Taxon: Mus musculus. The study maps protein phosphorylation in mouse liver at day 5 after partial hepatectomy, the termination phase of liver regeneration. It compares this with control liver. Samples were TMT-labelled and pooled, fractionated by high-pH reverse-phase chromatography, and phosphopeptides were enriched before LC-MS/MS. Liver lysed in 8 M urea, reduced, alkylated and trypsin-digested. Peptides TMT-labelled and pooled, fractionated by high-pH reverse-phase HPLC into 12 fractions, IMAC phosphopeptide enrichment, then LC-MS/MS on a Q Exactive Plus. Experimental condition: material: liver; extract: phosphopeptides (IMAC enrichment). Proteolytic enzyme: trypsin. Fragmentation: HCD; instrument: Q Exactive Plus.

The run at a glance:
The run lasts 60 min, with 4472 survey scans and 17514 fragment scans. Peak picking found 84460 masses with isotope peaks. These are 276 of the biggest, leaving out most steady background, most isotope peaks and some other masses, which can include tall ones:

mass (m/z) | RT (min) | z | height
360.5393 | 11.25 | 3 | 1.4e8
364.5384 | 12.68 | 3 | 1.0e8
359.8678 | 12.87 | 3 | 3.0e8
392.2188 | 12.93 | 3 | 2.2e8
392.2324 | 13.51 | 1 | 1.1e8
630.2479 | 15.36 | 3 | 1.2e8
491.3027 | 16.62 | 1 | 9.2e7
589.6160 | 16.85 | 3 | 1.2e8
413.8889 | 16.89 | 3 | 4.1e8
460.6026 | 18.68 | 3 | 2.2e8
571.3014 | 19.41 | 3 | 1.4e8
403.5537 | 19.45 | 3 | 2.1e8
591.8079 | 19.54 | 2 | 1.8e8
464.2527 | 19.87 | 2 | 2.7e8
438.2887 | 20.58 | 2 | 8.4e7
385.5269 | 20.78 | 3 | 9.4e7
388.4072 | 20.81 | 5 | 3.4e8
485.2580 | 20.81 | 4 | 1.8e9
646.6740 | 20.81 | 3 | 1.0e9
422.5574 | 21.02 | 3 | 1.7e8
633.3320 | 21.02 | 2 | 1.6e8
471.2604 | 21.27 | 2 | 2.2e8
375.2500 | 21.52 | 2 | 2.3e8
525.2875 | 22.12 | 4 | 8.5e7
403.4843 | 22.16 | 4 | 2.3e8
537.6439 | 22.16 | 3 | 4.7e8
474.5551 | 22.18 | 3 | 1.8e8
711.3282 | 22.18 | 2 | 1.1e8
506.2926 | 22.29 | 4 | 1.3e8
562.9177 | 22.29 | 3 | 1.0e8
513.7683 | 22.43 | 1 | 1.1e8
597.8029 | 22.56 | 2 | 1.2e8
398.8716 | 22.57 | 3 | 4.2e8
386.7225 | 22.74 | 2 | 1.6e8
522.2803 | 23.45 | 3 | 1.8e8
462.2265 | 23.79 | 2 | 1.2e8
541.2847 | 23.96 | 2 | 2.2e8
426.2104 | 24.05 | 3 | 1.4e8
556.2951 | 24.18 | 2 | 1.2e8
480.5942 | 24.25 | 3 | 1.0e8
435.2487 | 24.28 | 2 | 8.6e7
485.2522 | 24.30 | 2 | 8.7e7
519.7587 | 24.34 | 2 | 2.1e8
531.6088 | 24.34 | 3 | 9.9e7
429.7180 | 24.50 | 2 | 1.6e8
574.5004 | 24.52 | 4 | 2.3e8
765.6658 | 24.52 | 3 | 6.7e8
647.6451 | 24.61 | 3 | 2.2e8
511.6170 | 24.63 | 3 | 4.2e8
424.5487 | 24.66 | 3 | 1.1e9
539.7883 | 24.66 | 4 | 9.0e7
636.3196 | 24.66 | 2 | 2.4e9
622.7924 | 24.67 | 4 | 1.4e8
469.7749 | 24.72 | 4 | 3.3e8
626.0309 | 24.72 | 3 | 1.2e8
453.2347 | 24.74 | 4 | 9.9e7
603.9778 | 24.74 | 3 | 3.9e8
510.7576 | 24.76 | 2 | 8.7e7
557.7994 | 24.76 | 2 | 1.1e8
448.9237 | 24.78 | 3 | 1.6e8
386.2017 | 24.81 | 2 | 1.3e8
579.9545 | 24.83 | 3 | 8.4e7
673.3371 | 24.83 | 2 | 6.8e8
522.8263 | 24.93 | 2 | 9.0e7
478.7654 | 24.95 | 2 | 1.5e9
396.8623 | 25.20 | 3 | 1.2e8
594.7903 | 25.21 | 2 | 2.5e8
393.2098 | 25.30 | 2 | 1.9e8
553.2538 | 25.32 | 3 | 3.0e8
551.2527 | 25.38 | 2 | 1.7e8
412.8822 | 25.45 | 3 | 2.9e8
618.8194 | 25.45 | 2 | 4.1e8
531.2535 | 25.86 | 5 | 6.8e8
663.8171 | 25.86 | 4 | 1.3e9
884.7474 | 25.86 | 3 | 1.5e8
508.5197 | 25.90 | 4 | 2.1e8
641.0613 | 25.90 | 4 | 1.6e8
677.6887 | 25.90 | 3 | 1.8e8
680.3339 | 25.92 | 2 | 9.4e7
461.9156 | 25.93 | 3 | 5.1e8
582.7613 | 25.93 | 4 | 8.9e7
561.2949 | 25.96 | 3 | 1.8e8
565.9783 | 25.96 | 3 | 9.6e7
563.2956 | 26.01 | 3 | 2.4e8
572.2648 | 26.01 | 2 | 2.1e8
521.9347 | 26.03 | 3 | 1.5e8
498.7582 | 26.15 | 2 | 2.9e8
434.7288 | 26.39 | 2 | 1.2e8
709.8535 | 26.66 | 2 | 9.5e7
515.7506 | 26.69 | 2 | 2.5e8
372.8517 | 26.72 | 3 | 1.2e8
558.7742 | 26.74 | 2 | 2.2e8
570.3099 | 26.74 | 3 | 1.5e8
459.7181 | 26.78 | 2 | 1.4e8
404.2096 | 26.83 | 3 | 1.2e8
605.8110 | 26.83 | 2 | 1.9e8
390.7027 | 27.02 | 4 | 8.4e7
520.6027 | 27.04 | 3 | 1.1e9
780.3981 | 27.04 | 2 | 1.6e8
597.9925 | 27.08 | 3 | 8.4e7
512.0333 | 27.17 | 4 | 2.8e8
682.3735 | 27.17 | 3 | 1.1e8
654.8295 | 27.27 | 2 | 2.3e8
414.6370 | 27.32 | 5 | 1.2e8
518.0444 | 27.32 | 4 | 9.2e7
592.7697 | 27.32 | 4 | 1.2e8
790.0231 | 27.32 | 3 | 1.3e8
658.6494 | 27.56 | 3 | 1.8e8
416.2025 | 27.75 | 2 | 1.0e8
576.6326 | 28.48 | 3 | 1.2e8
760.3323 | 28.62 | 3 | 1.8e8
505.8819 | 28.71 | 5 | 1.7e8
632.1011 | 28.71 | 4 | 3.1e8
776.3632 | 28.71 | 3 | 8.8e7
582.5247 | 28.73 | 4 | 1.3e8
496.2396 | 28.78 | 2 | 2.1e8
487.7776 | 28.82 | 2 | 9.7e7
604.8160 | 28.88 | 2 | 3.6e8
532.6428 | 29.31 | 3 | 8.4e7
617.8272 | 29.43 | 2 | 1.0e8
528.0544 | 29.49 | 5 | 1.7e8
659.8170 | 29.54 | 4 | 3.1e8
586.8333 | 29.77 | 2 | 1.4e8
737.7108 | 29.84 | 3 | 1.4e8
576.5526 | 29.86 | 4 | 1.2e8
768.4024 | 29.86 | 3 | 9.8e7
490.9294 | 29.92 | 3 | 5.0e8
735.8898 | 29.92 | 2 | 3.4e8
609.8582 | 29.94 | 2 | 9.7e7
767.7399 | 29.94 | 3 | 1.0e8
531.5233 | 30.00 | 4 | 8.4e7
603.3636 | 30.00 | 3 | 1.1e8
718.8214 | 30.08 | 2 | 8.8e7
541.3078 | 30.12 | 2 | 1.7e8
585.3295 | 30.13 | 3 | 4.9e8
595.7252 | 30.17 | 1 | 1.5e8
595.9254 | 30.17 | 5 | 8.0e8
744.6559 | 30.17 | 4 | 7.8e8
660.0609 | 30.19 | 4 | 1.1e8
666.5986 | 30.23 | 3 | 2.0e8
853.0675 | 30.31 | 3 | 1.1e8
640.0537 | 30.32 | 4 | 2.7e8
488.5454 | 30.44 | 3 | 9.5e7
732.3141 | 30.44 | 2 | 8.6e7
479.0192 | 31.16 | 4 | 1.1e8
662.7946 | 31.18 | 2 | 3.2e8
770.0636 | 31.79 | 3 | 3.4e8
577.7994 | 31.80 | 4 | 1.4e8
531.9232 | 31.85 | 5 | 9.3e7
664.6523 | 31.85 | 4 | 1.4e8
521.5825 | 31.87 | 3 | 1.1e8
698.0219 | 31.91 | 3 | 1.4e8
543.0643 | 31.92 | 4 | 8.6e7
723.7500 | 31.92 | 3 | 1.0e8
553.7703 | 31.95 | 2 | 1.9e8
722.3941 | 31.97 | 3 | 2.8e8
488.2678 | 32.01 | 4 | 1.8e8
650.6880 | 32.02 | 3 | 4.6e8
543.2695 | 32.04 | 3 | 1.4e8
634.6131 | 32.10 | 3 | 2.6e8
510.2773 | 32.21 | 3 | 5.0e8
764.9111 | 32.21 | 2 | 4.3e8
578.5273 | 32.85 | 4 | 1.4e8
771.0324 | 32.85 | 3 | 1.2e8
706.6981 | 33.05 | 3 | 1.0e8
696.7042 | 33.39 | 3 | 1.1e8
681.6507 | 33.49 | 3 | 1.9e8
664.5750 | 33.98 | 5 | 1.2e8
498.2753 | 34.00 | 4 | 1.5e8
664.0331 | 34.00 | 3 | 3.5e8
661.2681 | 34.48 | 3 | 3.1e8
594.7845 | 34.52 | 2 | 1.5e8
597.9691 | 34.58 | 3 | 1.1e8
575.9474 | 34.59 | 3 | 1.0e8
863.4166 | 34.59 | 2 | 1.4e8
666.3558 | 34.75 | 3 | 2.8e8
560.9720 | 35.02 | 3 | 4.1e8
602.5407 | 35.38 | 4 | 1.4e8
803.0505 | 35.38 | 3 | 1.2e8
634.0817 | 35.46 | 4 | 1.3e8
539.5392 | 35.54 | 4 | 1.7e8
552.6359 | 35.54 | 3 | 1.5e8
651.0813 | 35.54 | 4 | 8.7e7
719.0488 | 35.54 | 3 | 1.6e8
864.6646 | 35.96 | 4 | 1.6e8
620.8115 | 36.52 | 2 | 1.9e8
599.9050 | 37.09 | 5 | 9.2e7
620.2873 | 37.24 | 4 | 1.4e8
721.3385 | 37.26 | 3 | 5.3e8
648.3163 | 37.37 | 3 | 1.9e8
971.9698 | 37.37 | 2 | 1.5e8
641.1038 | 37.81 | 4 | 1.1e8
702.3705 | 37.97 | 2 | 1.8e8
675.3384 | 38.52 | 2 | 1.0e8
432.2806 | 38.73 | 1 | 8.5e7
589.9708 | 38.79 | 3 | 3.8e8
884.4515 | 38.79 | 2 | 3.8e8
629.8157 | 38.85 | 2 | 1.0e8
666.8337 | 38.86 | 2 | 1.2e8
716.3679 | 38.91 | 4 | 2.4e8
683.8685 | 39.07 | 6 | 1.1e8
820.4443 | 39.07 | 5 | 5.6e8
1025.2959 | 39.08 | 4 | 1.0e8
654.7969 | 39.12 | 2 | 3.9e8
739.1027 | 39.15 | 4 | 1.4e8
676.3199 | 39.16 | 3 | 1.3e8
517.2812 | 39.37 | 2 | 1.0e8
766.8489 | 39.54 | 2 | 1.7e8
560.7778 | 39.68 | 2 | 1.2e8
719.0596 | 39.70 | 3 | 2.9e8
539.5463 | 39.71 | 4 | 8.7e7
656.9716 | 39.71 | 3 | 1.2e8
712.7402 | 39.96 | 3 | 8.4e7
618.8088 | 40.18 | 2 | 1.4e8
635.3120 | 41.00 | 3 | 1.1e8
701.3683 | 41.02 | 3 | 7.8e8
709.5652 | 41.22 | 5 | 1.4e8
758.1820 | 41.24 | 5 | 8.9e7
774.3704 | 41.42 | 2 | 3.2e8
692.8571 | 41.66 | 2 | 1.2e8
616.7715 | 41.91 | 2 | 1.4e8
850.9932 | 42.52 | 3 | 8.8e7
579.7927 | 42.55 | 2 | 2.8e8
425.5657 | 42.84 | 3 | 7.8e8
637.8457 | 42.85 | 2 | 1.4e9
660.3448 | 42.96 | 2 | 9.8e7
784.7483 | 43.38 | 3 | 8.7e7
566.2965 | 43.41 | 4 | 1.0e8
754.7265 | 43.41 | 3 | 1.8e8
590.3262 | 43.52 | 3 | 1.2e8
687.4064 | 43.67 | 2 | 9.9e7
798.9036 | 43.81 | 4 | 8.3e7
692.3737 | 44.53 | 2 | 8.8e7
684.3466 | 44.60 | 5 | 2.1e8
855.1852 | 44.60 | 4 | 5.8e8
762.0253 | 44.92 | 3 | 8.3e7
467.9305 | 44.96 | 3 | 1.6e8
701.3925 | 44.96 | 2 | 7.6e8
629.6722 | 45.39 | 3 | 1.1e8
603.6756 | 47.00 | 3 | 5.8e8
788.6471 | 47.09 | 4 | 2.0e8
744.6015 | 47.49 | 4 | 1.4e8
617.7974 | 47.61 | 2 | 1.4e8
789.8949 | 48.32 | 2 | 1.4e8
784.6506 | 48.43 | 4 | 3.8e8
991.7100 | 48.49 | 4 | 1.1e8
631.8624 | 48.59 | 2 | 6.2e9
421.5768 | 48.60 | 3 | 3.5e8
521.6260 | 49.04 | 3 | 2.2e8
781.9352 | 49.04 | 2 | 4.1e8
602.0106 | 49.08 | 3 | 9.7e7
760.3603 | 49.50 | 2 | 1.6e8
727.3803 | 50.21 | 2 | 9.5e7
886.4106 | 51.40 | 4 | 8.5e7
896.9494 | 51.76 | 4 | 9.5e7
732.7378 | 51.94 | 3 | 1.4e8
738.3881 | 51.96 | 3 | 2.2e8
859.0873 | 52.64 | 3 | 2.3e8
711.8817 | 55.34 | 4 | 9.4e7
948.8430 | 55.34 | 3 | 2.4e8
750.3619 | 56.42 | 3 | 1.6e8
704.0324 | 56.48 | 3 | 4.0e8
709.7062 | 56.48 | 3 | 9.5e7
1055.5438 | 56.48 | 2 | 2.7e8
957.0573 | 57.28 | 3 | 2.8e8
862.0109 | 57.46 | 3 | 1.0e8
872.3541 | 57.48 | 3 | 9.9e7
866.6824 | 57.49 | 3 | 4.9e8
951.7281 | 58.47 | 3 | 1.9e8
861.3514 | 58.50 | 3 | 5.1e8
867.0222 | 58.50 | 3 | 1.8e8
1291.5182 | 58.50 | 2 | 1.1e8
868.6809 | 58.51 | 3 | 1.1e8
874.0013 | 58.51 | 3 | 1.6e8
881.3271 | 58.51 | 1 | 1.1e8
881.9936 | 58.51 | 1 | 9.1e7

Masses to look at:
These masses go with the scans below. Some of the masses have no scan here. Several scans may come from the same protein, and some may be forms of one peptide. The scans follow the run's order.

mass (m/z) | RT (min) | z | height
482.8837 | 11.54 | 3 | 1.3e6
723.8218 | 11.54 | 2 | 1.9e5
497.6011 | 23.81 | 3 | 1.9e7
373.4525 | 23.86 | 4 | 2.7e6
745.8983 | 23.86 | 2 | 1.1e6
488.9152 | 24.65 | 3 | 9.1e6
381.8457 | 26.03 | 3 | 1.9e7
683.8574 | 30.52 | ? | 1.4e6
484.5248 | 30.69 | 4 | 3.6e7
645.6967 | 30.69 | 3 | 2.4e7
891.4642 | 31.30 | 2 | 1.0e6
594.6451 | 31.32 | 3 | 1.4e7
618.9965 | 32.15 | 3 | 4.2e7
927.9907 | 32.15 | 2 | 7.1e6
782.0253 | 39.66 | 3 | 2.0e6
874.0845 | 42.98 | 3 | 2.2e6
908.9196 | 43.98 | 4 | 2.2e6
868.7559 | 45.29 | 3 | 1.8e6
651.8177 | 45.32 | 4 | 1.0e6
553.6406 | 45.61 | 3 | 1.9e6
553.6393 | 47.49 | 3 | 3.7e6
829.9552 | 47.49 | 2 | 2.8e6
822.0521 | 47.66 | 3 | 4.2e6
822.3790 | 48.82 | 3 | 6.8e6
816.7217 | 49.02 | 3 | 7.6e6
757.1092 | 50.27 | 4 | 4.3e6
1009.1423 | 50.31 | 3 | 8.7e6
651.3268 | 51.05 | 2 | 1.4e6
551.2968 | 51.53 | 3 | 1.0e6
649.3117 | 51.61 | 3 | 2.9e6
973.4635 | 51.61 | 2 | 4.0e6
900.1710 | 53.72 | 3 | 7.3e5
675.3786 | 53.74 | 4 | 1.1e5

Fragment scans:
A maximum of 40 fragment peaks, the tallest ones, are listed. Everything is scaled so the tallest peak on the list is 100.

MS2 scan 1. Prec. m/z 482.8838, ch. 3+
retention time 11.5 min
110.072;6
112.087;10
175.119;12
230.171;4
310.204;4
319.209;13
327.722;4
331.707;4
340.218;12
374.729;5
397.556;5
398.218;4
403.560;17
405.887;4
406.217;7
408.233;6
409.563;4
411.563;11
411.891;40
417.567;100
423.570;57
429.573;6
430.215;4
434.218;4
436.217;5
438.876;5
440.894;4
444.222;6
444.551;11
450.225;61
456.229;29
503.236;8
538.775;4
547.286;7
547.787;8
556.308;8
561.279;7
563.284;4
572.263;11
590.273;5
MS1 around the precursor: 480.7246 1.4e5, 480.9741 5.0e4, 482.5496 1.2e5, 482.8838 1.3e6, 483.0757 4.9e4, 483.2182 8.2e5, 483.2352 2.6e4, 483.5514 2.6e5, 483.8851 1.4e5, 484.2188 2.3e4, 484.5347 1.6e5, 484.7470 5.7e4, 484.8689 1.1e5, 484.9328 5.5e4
Marked peaks: 110.072 Imm-H, 112.087 Imm-R-NH3, 175.119 y1, 230.171 tag ion, 331.707 b3-NH3^2, 340.218 b3^2, 374.729 b4-H3PO4^2, 434.218 y3, 450.225 precursor-H3PO4^3, 503.236 y4-H3PO4
Likeliest peptide: (+229.16)-HRRS(+79.97)S(+79.97)VC(+57.02)R (prob. 0.98)

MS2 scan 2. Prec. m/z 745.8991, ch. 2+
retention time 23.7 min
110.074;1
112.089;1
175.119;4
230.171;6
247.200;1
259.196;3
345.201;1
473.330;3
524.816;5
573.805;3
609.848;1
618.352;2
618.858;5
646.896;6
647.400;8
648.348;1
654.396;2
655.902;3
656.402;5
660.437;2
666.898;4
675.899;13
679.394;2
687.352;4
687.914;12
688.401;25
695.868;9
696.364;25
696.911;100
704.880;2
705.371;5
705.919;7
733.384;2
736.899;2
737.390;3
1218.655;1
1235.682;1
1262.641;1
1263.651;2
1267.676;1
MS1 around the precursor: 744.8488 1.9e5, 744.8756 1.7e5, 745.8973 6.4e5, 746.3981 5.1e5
Marked peaks: 175.119 y1, 230.171 tag ion, 345.201 b1, 524.816 y7-H3PO4^2, 573.805 y7^2, 609.848 b7-H3PO4^2, 660.437 y4, 696.911 precursor-H3PO4^2, 733.384 b4-H3PO4, 736.899 precursor-H2O^2, 737.390 precursor-NH3^2
Likeliest peptide: (+229.16)-DRYS(+79.97)AGK(+229.16)R (prob. 0.90)

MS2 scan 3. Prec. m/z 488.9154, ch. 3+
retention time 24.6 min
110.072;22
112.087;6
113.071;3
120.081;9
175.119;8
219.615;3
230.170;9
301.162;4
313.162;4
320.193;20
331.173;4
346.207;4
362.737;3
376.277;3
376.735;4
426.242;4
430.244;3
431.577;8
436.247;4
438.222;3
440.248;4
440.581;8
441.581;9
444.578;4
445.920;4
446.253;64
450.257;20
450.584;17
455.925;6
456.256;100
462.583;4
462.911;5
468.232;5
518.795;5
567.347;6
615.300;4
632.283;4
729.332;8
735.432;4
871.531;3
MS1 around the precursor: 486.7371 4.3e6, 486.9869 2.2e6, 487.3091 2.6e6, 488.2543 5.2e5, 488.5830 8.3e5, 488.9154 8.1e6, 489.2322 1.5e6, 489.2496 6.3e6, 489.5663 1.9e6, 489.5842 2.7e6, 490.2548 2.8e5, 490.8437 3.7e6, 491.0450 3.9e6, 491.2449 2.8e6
Marked peaks: 110.072 Imm-H, 112.087 Imm-R-NH3, 120.081 Imm-F, 175.119 y1, 230.170 tag ion, 331.173 y3-H3PO4, 376.735 b5^2, 456.256 precursor-H3PO4^3, 468.232 y4-H3PO4, 518.795 b7^2, 567.347 b3-NH3, 615.300 y5-H3PO4, 735.432 b5-NH3
Likeliest peptide: (+229.16)-RPTPAFHSS(+79.97)R (prob. 0.35) or (+229.16)-RPTPAFHS(+79.97)SR (prob. 0.35)

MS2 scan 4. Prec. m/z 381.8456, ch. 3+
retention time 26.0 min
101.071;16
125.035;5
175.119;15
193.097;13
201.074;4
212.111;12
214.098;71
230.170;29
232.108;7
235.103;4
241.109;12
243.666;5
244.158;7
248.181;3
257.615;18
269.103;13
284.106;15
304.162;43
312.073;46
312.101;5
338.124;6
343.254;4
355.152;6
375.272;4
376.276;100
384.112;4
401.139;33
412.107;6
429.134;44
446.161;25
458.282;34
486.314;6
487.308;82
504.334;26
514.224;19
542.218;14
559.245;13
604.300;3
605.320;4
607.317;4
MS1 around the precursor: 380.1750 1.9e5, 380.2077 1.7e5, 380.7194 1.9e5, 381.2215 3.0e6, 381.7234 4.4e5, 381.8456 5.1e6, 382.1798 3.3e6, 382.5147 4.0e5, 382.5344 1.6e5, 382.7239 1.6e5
Marked peaks: no assignments
Likeliest peptide: no confident match

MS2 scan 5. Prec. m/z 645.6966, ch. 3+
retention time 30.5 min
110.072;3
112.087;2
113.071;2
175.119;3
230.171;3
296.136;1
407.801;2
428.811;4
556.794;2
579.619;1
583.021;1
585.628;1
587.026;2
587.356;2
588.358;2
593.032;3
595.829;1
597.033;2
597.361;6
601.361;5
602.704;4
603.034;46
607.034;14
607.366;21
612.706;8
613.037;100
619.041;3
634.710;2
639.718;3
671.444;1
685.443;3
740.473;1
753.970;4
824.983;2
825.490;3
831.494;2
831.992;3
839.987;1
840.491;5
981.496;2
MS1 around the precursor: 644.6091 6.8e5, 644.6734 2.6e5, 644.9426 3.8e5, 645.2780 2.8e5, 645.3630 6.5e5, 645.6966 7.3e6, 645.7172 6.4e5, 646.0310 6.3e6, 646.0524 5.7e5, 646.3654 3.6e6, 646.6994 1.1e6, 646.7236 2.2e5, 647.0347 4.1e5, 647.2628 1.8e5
Marked peaks: 110.072 Imm-H, 112.087 Imm-R-NH3, 175.119 y1, 230.171 tag ion, 428.811 b3^2, 613.037 precursor-H3PO4^3, 685.443 b8^2, 753.970 b9^2, 831.992 b11-H3PO4^2, 981.496 y9-H3PO4
Likeliest peptide: (+229.16)-LK(+229.16)RPTPAFHSS(+79.97)R (prob. 0.45) or (+229.16)-LK(+229.16)RPTPAFHS(+79.97)SR (prob. 0.45)

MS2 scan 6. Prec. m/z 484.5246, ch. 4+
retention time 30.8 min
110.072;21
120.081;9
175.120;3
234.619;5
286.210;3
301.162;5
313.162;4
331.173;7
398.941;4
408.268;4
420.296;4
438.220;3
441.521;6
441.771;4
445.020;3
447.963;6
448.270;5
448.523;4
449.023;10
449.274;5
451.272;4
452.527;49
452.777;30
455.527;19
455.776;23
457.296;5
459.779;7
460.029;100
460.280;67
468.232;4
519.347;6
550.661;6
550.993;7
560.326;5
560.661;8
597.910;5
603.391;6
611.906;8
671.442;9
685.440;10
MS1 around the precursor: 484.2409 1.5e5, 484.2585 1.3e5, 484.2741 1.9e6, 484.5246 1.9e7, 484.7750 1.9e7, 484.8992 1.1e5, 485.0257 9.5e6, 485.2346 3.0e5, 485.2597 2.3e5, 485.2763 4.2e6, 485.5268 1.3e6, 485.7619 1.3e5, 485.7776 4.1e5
Marked peaks: 110.072 Imm-H, 120.081 Imm-F, 175.120 y1, 234.619 y4-H3PO4^2, 286.210 b3^3, 331.173 y3-H3PO4, 420.296 b3-NH3^2, 457.296 b8^3, 460.029 precursor-H3PO4^4, 460.280 precursor-H3PO4^4 iso1, 468.232 y4-H3PO4, 519.347 b5-NH3^2, 603.391 b7-NH3^2, 611.906 b7^2, 685.440 b8^2
Likeliest peptide: (+229.16)-LK(+229.16)RPTPAFHS(+79.97)SR (prob. 0.55) or (+229.16)-LK(+229.16)RPTPAFHSS(+79.97)R (prob. 0.35)

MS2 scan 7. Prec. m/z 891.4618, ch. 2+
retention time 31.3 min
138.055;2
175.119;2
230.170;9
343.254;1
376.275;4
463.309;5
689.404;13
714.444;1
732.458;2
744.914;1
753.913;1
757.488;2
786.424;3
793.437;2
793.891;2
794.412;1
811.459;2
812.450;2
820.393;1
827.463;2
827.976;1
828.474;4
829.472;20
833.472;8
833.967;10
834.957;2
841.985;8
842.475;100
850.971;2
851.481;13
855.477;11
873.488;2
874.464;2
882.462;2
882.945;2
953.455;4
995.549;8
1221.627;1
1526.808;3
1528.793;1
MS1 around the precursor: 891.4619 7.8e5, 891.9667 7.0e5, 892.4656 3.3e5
Marked peaks: 230.170 tag ion, 343.254 b1, 376.275 y1, 463.309 y2, 689.404 y4, 714.444 b4, 811.459 b5-H2O, 812.450 b5-NH3, 829.472 b5, 842.475 precursor-H3PO4^2, 855.477 y6-H3PO4, 882.462 precursor-H2O^2, 882.945 precursor-NH3^2, 953.455 y6, 995.549 b7-H3PO4
Likeliest peptide: (+229.16)-ISQRDPS(+79.97)PESK(+229.16) (prob. 0.99)

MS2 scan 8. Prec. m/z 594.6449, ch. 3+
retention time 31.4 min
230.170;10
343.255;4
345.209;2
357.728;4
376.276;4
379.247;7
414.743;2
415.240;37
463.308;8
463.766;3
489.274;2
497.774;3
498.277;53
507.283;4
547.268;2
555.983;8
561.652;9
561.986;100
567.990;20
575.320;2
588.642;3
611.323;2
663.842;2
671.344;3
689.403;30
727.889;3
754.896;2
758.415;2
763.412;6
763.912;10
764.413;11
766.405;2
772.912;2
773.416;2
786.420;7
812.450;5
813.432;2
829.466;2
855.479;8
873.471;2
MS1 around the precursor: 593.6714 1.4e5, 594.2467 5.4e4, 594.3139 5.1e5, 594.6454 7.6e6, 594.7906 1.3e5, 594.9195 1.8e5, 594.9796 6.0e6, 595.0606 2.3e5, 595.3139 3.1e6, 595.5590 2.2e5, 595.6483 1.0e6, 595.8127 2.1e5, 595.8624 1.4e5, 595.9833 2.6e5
The same neutral mass as scan 7, at another charge and at about the same time. Recurring here: scan 7's b1, b5, y1, y2 and y4.
Marked peaks: 230.170 tag ion, 343.255 b1, 345.209 y4^2, 357.728 b4^2, 376.276 y1, 415.240 b5^2, 463.308 y2, 463.766 b6^2, 498.277 b7-H3PO4^2, 547.268 b7^2, 561.986 precursor-H3PO4^3, 575.320 y3-NH3, 588.642 precursor-H2O^3, 611.323 b9-H3PO4^2, 689.403 y4, 812.450 b5-NH3, 829.466 b5, 855.479 y6-H3PO4
Likeliest peptide: (+229.16)-ISQRDPS(+79.97)PESK(+229.16) (prob. 0.99)

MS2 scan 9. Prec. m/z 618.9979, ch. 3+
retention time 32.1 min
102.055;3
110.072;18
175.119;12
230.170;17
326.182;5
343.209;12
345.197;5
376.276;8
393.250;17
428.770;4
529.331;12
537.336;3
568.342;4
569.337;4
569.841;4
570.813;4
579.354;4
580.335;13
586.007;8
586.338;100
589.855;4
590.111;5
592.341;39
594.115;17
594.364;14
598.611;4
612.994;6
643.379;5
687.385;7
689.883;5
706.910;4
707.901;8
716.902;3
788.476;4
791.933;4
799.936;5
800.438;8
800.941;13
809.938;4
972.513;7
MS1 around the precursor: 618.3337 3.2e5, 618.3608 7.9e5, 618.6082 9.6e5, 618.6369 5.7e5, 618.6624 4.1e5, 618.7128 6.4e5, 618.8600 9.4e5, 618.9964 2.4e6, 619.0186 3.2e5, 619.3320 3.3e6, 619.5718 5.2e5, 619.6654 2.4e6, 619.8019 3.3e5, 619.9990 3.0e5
Marked peaks: 102.055 Imm-E, 175.119 y1, 230.170 tag ion, 326.182 y3-NH3, 343.209 y3, 345.197 b1, 393.250 b3-H3PO4^2, 428.770 b4-H3PO4^2, 579.354 b7-H3PO4^2, 586.338 precursor-H3PO4^3, 612.994 precursor-H2O^3, 643.379 b8-H3PO4^2, 706.910 y11-H3PO4^2, 707.901 b9-H3PO4^2, 791.933 b11-H3PO4^2, 972.513 y9
Likeliest peptide: (+229.16)-DK(+229.16)T(+79.97)ASTIQEPAR (prob. 0.98)

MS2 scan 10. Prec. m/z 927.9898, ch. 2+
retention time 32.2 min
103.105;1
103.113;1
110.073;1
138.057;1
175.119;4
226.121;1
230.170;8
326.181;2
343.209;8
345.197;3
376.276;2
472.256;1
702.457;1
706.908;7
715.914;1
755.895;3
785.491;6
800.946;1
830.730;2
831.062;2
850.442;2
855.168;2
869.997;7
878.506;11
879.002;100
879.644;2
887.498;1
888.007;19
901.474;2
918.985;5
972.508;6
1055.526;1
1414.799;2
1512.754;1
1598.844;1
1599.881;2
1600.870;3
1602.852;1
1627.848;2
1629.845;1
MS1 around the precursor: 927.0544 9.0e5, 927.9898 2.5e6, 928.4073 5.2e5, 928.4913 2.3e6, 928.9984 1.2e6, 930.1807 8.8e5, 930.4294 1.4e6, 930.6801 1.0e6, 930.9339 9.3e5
The same neutral mass as scan 9, at another charge and at about the same time. The peaks in common include scan 9's b1, y1, y3 and y9.
Marked peaks: 175.119 y1, 230.170 tag ion, 326.181 y3-NH3, 343.209 y3, 345.197 b1, 472.256 y4, 702.457 b2, 706.908 y11-H3PO4^2, 755.895 y11^2, 785.491 b3-H3PO4, 879.002 precursor-H3PO4^2, 901.474 y8, 918.985 precursor-H2O^2, 972.508 y9, 1414.799 b9-H3PO4
Likeliest peptide: (+229.16)-DK(+229.16)T(+79.97)ASTIQEPAR (prob. 0.99)

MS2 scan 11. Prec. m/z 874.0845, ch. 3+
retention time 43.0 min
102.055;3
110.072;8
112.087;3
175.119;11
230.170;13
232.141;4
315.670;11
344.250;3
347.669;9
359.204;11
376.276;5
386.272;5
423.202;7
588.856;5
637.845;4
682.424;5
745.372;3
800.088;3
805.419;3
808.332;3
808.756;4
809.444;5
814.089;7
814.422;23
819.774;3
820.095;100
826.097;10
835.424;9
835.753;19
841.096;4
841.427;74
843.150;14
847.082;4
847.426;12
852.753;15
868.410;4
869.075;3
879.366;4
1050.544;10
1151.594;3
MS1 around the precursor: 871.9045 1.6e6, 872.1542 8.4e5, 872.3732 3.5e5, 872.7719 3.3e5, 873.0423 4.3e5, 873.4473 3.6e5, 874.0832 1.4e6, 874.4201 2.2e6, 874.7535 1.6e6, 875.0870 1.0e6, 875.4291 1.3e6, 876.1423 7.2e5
Marked peaks: 102.055 Imm-E, 112.087 Imm-R-NH3, 175.119 y1, 230.170 tag ion, 315.670 y5-CH4SO^2, 347.669 y5^2, 359.204 y3-CH4SO, 386.272 b1, 423.202 y3, 682.424 b4-H3PO4, 841.427 precursor-H3PO4^3, 852.753 precursor-CH4SO^3, 868.410 precursor-NH3^3, 1050.544 b17-H3PO4^2
Likeliest peptide: (+229.16)-RQVS(+79.97)ASELC(+57.02)TSGILDRDTM(+15.99)R (prob. 0.40) or (+229.16)-RQVSAS(+79.97)ELC(+57.02)TSGILDRDTM(+15.99)R (prob. 0.25) or (+229.16)-RQVSASELC(+57.02)TS(+79.97)GILDRDTM(+15.99)R (prob. 0.15) or (+229.16)-RQVSASELC(+57.02)T(+79.97)SGILDRDTM(+15.99)R (prob. 0.05)

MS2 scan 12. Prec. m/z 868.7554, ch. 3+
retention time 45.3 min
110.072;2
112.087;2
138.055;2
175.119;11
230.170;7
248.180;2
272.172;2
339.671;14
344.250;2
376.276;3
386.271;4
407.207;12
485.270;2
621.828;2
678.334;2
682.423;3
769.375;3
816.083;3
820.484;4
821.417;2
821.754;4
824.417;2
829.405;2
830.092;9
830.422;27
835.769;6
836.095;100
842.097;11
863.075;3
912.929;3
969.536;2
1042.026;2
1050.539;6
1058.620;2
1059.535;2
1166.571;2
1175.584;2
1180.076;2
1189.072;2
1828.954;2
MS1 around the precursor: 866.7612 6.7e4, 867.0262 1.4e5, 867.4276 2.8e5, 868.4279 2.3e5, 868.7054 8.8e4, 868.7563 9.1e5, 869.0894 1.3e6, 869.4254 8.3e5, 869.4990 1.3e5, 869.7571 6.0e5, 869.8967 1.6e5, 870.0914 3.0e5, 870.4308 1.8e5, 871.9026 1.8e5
Marked peaks: 112.087 Imm-R-NH3, 175.119 y1, 230.170 tag ion, 339.671 y5^2, 386.271 b1, 407.207 y3, 485.270 b7-H3PO4^2, 621.828 b9-H3PO4^2, 678.334 y5, 682.423 b4-H3PO4, 769.375 y13^2, 836.095 precursor-H3PO4^3, 863.075 precursor-NH3^3, 912.929 y16^2, 969.536 b7-H3PO4, 1050.539 b17-H3PO4^2, 1059.535 y9-NH3, 1828.954 b15-H3PO4
Likeliest peptide: (+229.16)-RQVS(+79.97)ASELC(+57.02)TSGILDRDTMR (prob. 0.80) or (+229.16)-RQVSAS(+79.97)ELC(+57.02)TSGILDRDTMR (prob. 0.10)

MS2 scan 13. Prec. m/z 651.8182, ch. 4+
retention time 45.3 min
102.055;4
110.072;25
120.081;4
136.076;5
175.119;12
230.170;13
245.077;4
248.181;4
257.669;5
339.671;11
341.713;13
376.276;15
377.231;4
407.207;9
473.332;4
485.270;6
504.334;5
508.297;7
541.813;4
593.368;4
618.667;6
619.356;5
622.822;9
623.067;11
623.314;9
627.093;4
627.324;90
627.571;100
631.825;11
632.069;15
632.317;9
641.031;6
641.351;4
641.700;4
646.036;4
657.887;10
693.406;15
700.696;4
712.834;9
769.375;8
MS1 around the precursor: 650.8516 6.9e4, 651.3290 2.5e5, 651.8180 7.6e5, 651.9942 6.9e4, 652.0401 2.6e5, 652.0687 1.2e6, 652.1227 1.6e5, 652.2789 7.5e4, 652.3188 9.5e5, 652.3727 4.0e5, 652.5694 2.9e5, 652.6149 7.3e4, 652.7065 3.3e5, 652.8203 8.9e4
Marked peaks: 102.055 Imm-E, 175.119 y1, 230.170 tag ion, 257.669 b2^2, 339.671 y5^2, 341.713 b4-H3PO4^2, 377.231 b5-H3PO4^2, 407.207 y3, 485.270 b7-H3PO4^2, 541.813 b8-H3PO4^2, 627.324 precursor-H3PO4^4, 627.571 precursor-H3PO4^4 iso1, 712.834 y12^2, 769.375 y13^2
Likeliest peptide: (+229.16)-RQVS(+79.97)ASELC(+57.02)TSGILDRDTMR (prob. 0.85)

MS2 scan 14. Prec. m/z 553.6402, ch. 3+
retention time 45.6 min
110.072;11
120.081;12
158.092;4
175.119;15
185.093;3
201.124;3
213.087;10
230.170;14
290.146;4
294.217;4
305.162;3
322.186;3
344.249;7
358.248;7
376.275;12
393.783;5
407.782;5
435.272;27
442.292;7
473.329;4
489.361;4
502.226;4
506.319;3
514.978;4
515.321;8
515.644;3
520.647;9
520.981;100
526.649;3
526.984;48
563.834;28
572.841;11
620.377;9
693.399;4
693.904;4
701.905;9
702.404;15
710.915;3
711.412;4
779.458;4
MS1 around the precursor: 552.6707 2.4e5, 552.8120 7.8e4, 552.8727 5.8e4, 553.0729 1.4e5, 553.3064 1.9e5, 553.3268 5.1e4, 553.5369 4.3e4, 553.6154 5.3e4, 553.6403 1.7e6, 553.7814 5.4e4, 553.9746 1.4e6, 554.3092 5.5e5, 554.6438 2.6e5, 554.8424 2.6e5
Marked peaks: 120.081 Imm-F, 158.092 y1-NH3, 175.119 y1, 230.170 tag ion, 294.217 b1^2, 305.162 y2-NH3, 322.186 y2, 358.248 b2^2, 407.782 b3^2, 435.272 y3, 442.292 b4-H3PO4^2, 506.319 b6-H3PO4^2, 520.981 precursor-H3PO4^3, 563.834 b7-H3PO4^2, 620.377 b8-H3PO4^2, 693.904 b9-H3PO4^2
Likeliest peptide: (+229.16)-K(+229.16)QVS(+79.97)AGDLFR (prob. 0.99)

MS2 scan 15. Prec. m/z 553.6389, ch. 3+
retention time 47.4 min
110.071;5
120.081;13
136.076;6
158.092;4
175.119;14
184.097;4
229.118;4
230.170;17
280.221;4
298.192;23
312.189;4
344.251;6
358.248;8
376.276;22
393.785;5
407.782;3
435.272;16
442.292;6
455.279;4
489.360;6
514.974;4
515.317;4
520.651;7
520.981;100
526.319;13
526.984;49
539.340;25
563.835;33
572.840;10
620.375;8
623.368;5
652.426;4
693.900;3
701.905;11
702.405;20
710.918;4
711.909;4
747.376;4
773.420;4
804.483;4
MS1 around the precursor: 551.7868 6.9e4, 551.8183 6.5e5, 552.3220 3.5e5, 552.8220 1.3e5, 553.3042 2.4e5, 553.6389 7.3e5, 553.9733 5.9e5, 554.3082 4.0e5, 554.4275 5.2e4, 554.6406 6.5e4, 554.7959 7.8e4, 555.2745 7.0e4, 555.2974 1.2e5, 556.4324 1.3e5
Same precursor as scan 14, but 2 min later. The peaks in common include that scan's b2^2, b3^2, y1 and y3.
Marked peaks: 120.081 Imm-F, 158.092 y1-NH3, 175.119 y1, 229.118 internal DL, 230.170 tag ion, 358.248 b2^2, 407.782 b3^2, 435.272 y3, 442.292 b4-H3PO4^2, 520.981 precursor-H3PO4^3, 563.835 b7-H3PO4^2, 620.375 b8-H3PO4^2, 693.900 b9-H3PO4^2, 747.376 y7-H3PO4
Likeliest peptide: (+229.16)-K(+229.16)QVS(+79.97)AGDLFR (prob. 0.99)

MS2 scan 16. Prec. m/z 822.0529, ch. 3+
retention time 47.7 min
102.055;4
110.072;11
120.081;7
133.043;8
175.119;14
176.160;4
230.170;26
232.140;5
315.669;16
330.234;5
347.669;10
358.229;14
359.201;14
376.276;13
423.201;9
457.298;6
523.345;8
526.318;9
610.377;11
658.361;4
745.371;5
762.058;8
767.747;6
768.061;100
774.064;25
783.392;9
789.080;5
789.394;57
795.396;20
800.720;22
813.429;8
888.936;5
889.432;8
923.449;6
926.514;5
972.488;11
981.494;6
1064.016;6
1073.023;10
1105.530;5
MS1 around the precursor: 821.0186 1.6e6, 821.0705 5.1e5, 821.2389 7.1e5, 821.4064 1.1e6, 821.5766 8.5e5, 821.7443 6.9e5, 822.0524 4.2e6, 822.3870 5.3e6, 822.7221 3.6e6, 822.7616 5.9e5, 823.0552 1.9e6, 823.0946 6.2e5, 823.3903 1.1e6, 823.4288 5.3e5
Marked peaks: 102.055 Imm-E, 133.043 Imm-C(cam), 175.119 y1, 230.170 tag ion, 315.669 y5-CH4SO^2, 330.234 a1, 347.669 y5^2, 358.229 b1, 359.201 y3-CH4SO, 423.201 y3, 457.298 b2, 526.318 b3-H3PO4, 789.394 precursor-H3PO4^3, 800.720 precursor-CH4SO^3, 813.429 b6-H3PO4, 926.514 b7-H3PO4, 972.488 b16-H3PO4^2
Likeliest peptide: (+229.16)-QVS(+79.97)ASELC(+57.02)TSGILDRDTM(+15.99)R (prob. 0.75) or (+229.16)-QVSAS(+79.97)ELC(+57.02)TSGILDRDTM(+15.99)R (prob. 0.15)

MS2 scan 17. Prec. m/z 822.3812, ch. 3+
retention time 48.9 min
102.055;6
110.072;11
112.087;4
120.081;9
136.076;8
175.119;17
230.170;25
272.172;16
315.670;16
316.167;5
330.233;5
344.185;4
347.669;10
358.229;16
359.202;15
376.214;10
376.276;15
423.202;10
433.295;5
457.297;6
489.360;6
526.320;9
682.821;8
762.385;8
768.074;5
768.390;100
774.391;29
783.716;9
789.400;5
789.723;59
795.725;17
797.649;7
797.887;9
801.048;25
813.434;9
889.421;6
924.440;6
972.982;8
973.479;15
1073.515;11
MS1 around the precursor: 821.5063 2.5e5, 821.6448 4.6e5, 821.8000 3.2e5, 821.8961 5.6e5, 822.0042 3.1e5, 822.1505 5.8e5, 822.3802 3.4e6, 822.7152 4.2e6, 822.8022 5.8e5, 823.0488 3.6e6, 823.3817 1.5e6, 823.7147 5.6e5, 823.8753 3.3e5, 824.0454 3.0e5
Marked peaks: 102.055 Imm-E, 112.087 Imm-R-NH3, 175.119 y1, 230.170 tag ion, 315.670 y5-CH4SO^2, 330.233 a1, 347.669 y5^2, 358.229 b1, 359.202 y3-CH4SO, 423.202 y3, 457.297 b2, 526.320 b3-H3PO4, 789.400 precursor-H3PO4^3, 813.434 b6-H3PO4
Likeliest peptide: (+229.16)-QVS(+79.97)ASELC(+57.02)TSGILDRDTM(+15.99)R selected as M+1 (prob. 0.65) or (+229.16)-QVSAS(+79.97)ELC(+57.02)TSGILDRDTM(+15.99)R selected as M+1 (prob. 0.10)

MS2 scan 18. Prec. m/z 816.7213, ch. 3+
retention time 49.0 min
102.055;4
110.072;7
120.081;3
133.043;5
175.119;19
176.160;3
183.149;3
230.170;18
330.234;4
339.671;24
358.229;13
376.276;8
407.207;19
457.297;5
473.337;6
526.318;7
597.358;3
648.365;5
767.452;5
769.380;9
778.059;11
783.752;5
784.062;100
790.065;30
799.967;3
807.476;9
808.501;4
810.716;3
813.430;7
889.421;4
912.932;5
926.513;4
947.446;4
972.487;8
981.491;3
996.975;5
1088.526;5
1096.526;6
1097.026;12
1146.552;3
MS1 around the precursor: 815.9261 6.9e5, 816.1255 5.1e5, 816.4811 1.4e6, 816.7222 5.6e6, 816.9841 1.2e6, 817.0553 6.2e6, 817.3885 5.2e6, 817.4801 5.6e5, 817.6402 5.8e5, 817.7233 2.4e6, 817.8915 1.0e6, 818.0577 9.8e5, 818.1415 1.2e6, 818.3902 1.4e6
Relative to scan 13, this peptide measures about 156.10 Da lighter. Shared peaks include that scan's y1, y3, y5^2 and y13^2.
Marked peaks: 102.055 Imm-E, 133.043 Imm-C(cam), 175.119 y1, 230.170 tag ion, 330.234 a1, 339.671 y5^2, 358.229 b1, 407.207 y3, 457.297 b2, 526.318 b3-H3PO4, 597.358 b4-H3PO4, 769.380 y13^2, 784.062 precursor-H3PO4^3, 810.716 precursor-H2O^3, 813.430 b6-H3PO4, 889.421 y7-NH3, 912.932 y16^2, 926.513 b7-H3PO4, 947.446 y17-H3PO4^2, 972.487 b16-H3PO4^2, 996.975 y18-H3PO4^2, 1088.526 b18-H3PO4^2, 1146.552 y10-NH3
Likeliest peptide: (+229.16)-QVS(+79.97)ASELC(+57.02)TSGILDRDTMR (prob. 0.95)

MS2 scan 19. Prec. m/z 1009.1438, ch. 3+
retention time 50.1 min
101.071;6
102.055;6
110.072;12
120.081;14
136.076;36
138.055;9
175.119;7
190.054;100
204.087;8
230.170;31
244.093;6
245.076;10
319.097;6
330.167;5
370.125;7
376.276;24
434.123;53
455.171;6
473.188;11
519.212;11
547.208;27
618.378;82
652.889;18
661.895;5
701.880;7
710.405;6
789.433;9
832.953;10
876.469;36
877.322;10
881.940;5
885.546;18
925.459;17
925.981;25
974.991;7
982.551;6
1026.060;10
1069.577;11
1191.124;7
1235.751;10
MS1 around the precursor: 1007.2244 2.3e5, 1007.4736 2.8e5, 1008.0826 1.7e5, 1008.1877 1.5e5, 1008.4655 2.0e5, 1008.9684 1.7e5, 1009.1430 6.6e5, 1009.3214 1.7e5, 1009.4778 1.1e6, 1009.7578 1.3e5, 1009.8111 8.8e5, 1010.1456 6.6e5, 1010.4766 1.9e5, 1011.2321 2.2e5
Marked peaks: 101.071 Imm-Q, 102.055 Imm-E, 120.081 Imm-F, 190.054 b1, 230.170 tag ion, 244.093 internal DQ, 245.076 internal ED, 319.097 b2, 370.125 b3-CH4SO, 376.276 y1, 434.123 b3, 473.188 internal EDID, 519.212 a4, 547.208 b4, 618.378 y9^2, 652.889 y10-H3PO4^2, 701.880 y10^2, 710.405 y11-H3PO4^2, 789.433 y13-H3PO4^2, 832.953 y14-H3PO4^2, 876.469 y15-H3PO4^2, 877.322 b7, 881.940 y14^2, 885.546 y6, 925.459 y15^2, 974.991 y16^2, 982.551 y17-H3PO4^2, 1026.060 y18-H3PO4^2, 1069.577 y19-H3PO4^2, 1191.124 y21-H3PO4^2, 1235.751 y9
Likeliest peptide: (+42.01)-M(+15.99)EDIDQSSLVSSSADS(+79.97)PPRPPPAFK(+229.16) (prob. 0.99)

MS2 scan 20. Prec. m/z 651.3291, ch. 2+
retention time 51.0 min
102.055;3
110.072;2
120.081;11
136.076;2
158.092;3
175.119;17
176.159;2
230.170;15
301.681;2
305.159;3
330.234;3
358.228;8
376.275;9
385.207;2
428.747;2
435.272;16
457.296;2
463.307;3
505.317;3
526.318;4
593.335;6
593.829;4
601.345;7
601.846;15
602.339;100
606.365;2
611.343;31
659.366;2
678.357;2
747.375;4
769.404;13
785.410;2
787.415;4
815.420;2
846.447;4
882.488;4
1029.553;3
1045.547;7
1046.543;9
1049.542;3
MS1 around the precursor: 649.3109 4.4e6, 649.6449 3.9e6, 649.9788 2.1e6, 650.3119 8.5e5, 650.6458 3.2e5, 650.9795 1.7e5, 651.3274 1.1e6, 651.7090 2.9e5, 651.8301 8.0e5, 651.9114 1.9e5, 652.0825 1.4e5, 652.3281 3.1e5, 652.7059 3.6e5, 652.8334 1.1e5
Marked peaks: 120.081 Imm-F, 158.092 y1-NH3, 175.119 y1, 230.170 tag ion, 305.159 y2-NH3, 330.234 a1, 358.228 b1, 435.272 y3, 457.296 b2, 526.318 b3-H3PO4, 602.339 precursor-H3PO4^2, 678.357 y6, 747.375 y7-H3PO4, 769.404 b6-H3PO4, 846.447 y8-H3PO4, 882.488 b7-H3PO4, 1029.553 b8-H3PO4
Likeliest peptide: (+229.16)-QVS(+79.97)AGDLFR (prob. 0.99)

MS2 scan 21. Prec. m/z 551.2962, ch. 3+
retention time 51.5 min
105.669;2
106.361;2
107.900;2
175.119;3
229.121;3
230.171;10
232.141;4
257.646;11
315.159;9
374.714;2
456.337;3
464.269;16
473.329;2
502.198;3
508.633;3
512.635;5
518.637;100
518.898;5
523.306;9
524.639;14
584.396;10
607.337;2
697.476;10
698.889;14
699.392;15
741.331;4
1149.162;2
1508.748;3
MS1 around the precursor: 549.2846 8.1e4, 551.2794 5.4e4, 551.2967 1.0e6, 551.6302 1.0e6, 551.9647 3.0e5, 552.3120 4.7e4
Marked peaks: 175.119 y1, 230.171 tag ion, 232.141 y2, 257.646 y5-H3PO4^2, 315.159 y6-H3PO4^2, 456.337 b2, 518.637 precursor-H3PO4^3, 584.396 b3, 697.476 b4
Likeliest peptide: (+229.16)-LLQLVEDRGS(+79.97)GR (prob. 0.95)

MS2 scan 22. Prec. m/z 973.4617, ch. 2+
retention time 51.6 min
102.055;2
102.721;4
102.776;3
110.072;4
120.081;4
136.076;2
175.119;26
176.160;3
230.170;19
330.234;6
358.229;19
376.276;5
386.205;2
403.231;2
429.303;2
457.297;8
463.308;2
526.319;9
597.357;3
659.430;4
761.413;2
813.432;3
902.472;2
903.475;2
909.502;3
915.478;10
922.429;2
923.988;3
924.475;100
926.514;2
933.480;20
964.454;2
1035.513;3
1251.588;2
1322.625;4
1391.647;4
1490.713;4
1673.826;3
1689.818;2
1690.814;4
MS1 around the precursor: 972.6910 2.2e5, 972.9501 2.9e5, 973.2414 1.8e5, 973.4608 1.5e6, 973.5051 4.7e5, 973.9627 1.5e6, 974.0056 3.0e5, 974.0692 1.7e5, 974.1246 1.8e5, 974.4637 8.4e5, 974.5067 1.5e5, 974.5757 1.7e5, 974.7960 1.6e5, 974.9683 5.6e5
Marked peaks: 102.055 Imm-E, 175.119 y1, 230.170 tag ion, 330.234 a1, 358.229 b1, 386.205 y3-NH3, 403.231 y3, 429.303 a2, 457.297 b2, 526.319 b3-H3PO4, 597.357 b4-H3PO4, 761.413 y7, 813.432 b6-H3PO4, 923.988 precursor-H3PO4^2, 926.514 b7-H3PO4, 964.454 precursor-NH3^2
Likeliest peptide: (+229.16)-QVS(+79.97)ASELC(+57.02)TSGILDR selected as M+1 (prob. 0.85) or (+229.16)-QVSAS(+79.97)ELC(+57.02)TSGILDR selected as M+1 (prob. 0.10)

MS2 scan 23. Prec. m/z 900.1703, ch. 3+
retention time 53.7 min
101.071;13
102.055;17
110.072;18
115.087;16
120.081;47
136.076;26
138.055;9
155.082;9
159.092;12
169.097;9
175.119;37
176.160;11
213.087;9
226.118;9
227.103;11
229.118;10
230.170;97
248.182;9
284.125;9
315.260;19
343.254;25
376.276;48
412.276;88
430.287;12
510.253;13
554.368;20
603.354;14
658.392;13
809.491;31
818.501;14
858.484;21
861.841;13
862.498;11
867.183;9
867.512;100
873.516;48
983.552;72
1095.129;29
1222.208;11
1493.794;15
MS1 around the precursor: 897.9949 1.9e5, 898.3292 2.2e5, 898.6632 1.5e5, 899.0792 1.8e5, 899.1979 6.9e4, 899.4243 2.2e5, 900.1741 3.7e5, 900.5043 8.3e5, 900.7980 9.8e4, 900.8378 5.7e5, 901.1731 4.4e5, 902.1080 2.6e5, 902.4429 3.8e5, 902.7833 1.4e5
Marked peaks: 101.071 Imm-Q, 102.055 Imm-E, 175.119 y1, 213.087 internal DP, 226.118 internal PQ, 229.118 internal LD, 230.170 tag ion, 315.260 a1, 343.254 b1, 412.276 b2-H3PO4, 510.253 b2, 554.368 b6-H3PO4^2, 603.354 b6^2, 658.392 y5, 809.491 b11-H3PO4^2, 858.484 b11^2, 867.512 precursor-H3PO4^3, 983.552 y8, 1095.129 y17^2, 1493.794 y13
Likeliest peptide: (+229.16)-IS(+79.97)PIQK(+229.16)PQGLDPVEILQER (prob. 0.90)

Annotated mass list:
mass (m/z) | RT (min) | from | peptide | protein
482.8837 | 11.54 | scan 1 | (+229.16)-HRRS(+79.97)S(+79.97)VC(+57.02)R | Ppp1r12c
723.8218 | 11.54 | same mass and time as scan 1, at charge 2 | (+229.16)-HRRS(+79.97)S(+79.97)VC(+57.02)R | Ppp1r12c
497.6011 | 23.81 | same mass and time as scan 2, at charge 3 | (+229.16)-DRYS(+79.97)AGK(+229.16)R | Ddx5
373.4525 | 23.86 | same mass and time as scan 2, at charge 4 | (+229.16)-DRYS(+79.97)AGK(+229.16)R | Ddx5
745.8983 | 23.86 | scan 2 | (+229.16)-DRYS(+79.97)AGK(+229.16)R | Ddx5
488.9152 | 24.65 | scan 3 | (+229.16)-RPTPAFHSS(+79.97)R (only a guess) | Macf1, if the peptide is right
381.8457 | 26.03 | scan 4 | not assigned | -
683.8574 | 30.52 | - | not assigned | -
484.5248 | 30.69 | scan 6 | (+229.16)-LK(+229.16)RPTPAFHS(+79.97)SR (site uncertain) | Macf1
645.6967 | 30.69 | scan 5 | (+229.16)-LK(+229.16)RPTPAFHSS(+79.97)R (site uncertain) | Macf1
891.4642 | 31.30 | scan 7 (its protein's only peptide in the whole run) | (+229.16)-ISQRDPS(+79.97)PESK(+229.16) | Phc3 (rests on one peptide)
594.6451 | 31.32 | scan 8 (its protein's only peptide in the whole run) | (+229.16)-ISQRDPS(+79.97)PESK(+229.16) | Phc3 (rests on one peptide)
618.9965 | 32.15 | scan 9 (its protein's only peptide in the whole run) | (+229.16)-DK(+229.16)T(+79.97)ASTIQEPAR | D17h6s53e (rests on one peptide)
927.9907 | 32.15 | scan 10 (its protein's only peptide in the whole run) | (+229.16)-DK(+229.16)T(+79.97)ASTIQEPAR | D17h6s53e (rests on one peptide)
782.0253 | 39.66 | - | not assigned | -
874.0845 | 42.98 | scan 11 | (+229.16)-RQVS(+79.97)ASELC(+57.02)TSGILDRDTM(+15.99)R (site uncertain) | Eppk1
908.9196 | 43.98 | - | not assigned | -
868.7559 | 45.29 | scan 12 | (+229.16)-RQVS(+79.97)ASELC(+57.02)TSGILDRDTMR (site uncertain) | Eppk1
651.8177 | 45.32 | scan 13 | (+229.16)-RQVS(+79.97)ASELC(+57.02)TSGILDRDTMR | Eppk1
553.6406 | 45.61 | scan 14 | (+229.16)-K(+229.16)QVS(+79.97)AGDLFR | Eppk1
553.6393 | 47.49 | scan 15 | (+229.16)-K(+229.16)QVS(+79.97)AGDLFR | Eppk1
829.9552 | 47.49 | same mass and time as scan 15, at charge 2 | (+229.16)-K(+229.16)QVS(+79.97)AGDLFR | Eppk1
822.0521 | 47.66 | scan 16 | (+229.16)-QVS(+79.97)ASELC(+57.02)TSGILDRDTM(+15.99)R (site uncertain) | Eppk1
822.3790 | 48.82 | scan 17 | (+229.16)-QVS(+79.97)ASELC(+57.02)TSGILDRDTM(+15.99)R selected as M+1 (uncertain) | Eppk1, if the peptide is right
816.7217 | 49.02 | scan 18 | (+229.16)-QVS(+79.97)ASELC(+57.02)TSGILDRDTMR | Eppk1
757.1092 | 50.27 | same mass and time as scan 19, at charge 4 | (+42.01)-M(+15.99)EDIDQSSLVSSSADS(+79.97)PPRPPPAFK(+229.16) | Rtn4
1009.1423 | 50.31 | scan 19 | (+42.01)-M(+15.99)EDIDQSSLVSSSADS(+79.97)PPRPPPAFK(+229.16) | Rtn4
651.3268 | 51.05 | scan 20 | (+229.16)-QVS(+79.97)AGDLFR | Eppk1
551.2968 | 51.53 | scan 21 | (+229.16)-LLQLVEDRGS(+79.97)GR | Ddx5
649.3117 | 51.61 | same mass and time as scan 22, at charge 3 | (+229.16)-QVS(+79.97)ASELC(+57.02)TSGILDR selected as M+1 (site uncertain) | Eppk1
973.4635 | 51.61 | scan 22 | (+229.16)-QVS(+79.97)ASELC(+57.02)TSGILDR selected as M+1 (site uncertain) | Eppk1
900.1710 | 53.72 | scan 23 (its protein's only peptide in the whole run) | (+229.16)-IS(+79.97)PIQK(+229.16)PQGLDPVEILQER | Smarca2 (rests on one peptide)
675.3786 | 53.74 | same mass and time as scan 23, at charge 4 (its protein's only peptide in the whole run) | (+229.16)-IS(+79.97)PIQK(+229.16)PQGLDPVEILQER | Smarca2 (rests on one peptide)

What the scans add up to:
- Scans 2 and 21: 2 peptides of Probable ATP-dependent RNA helicase DDX5 (Ddx5, Q61656). These scans cover residues 471-482 and 495-502 of its 614 residues.
- Scans 11, 12, 13, 14, 15, 16, 18, 20 and 22: 5 peptides of Epiplakin (Eppk1, Q8R0W0). These scans cover residues 1534-1543 and 2702-2721 of its 6548 residues. Scan 17 may belong here too.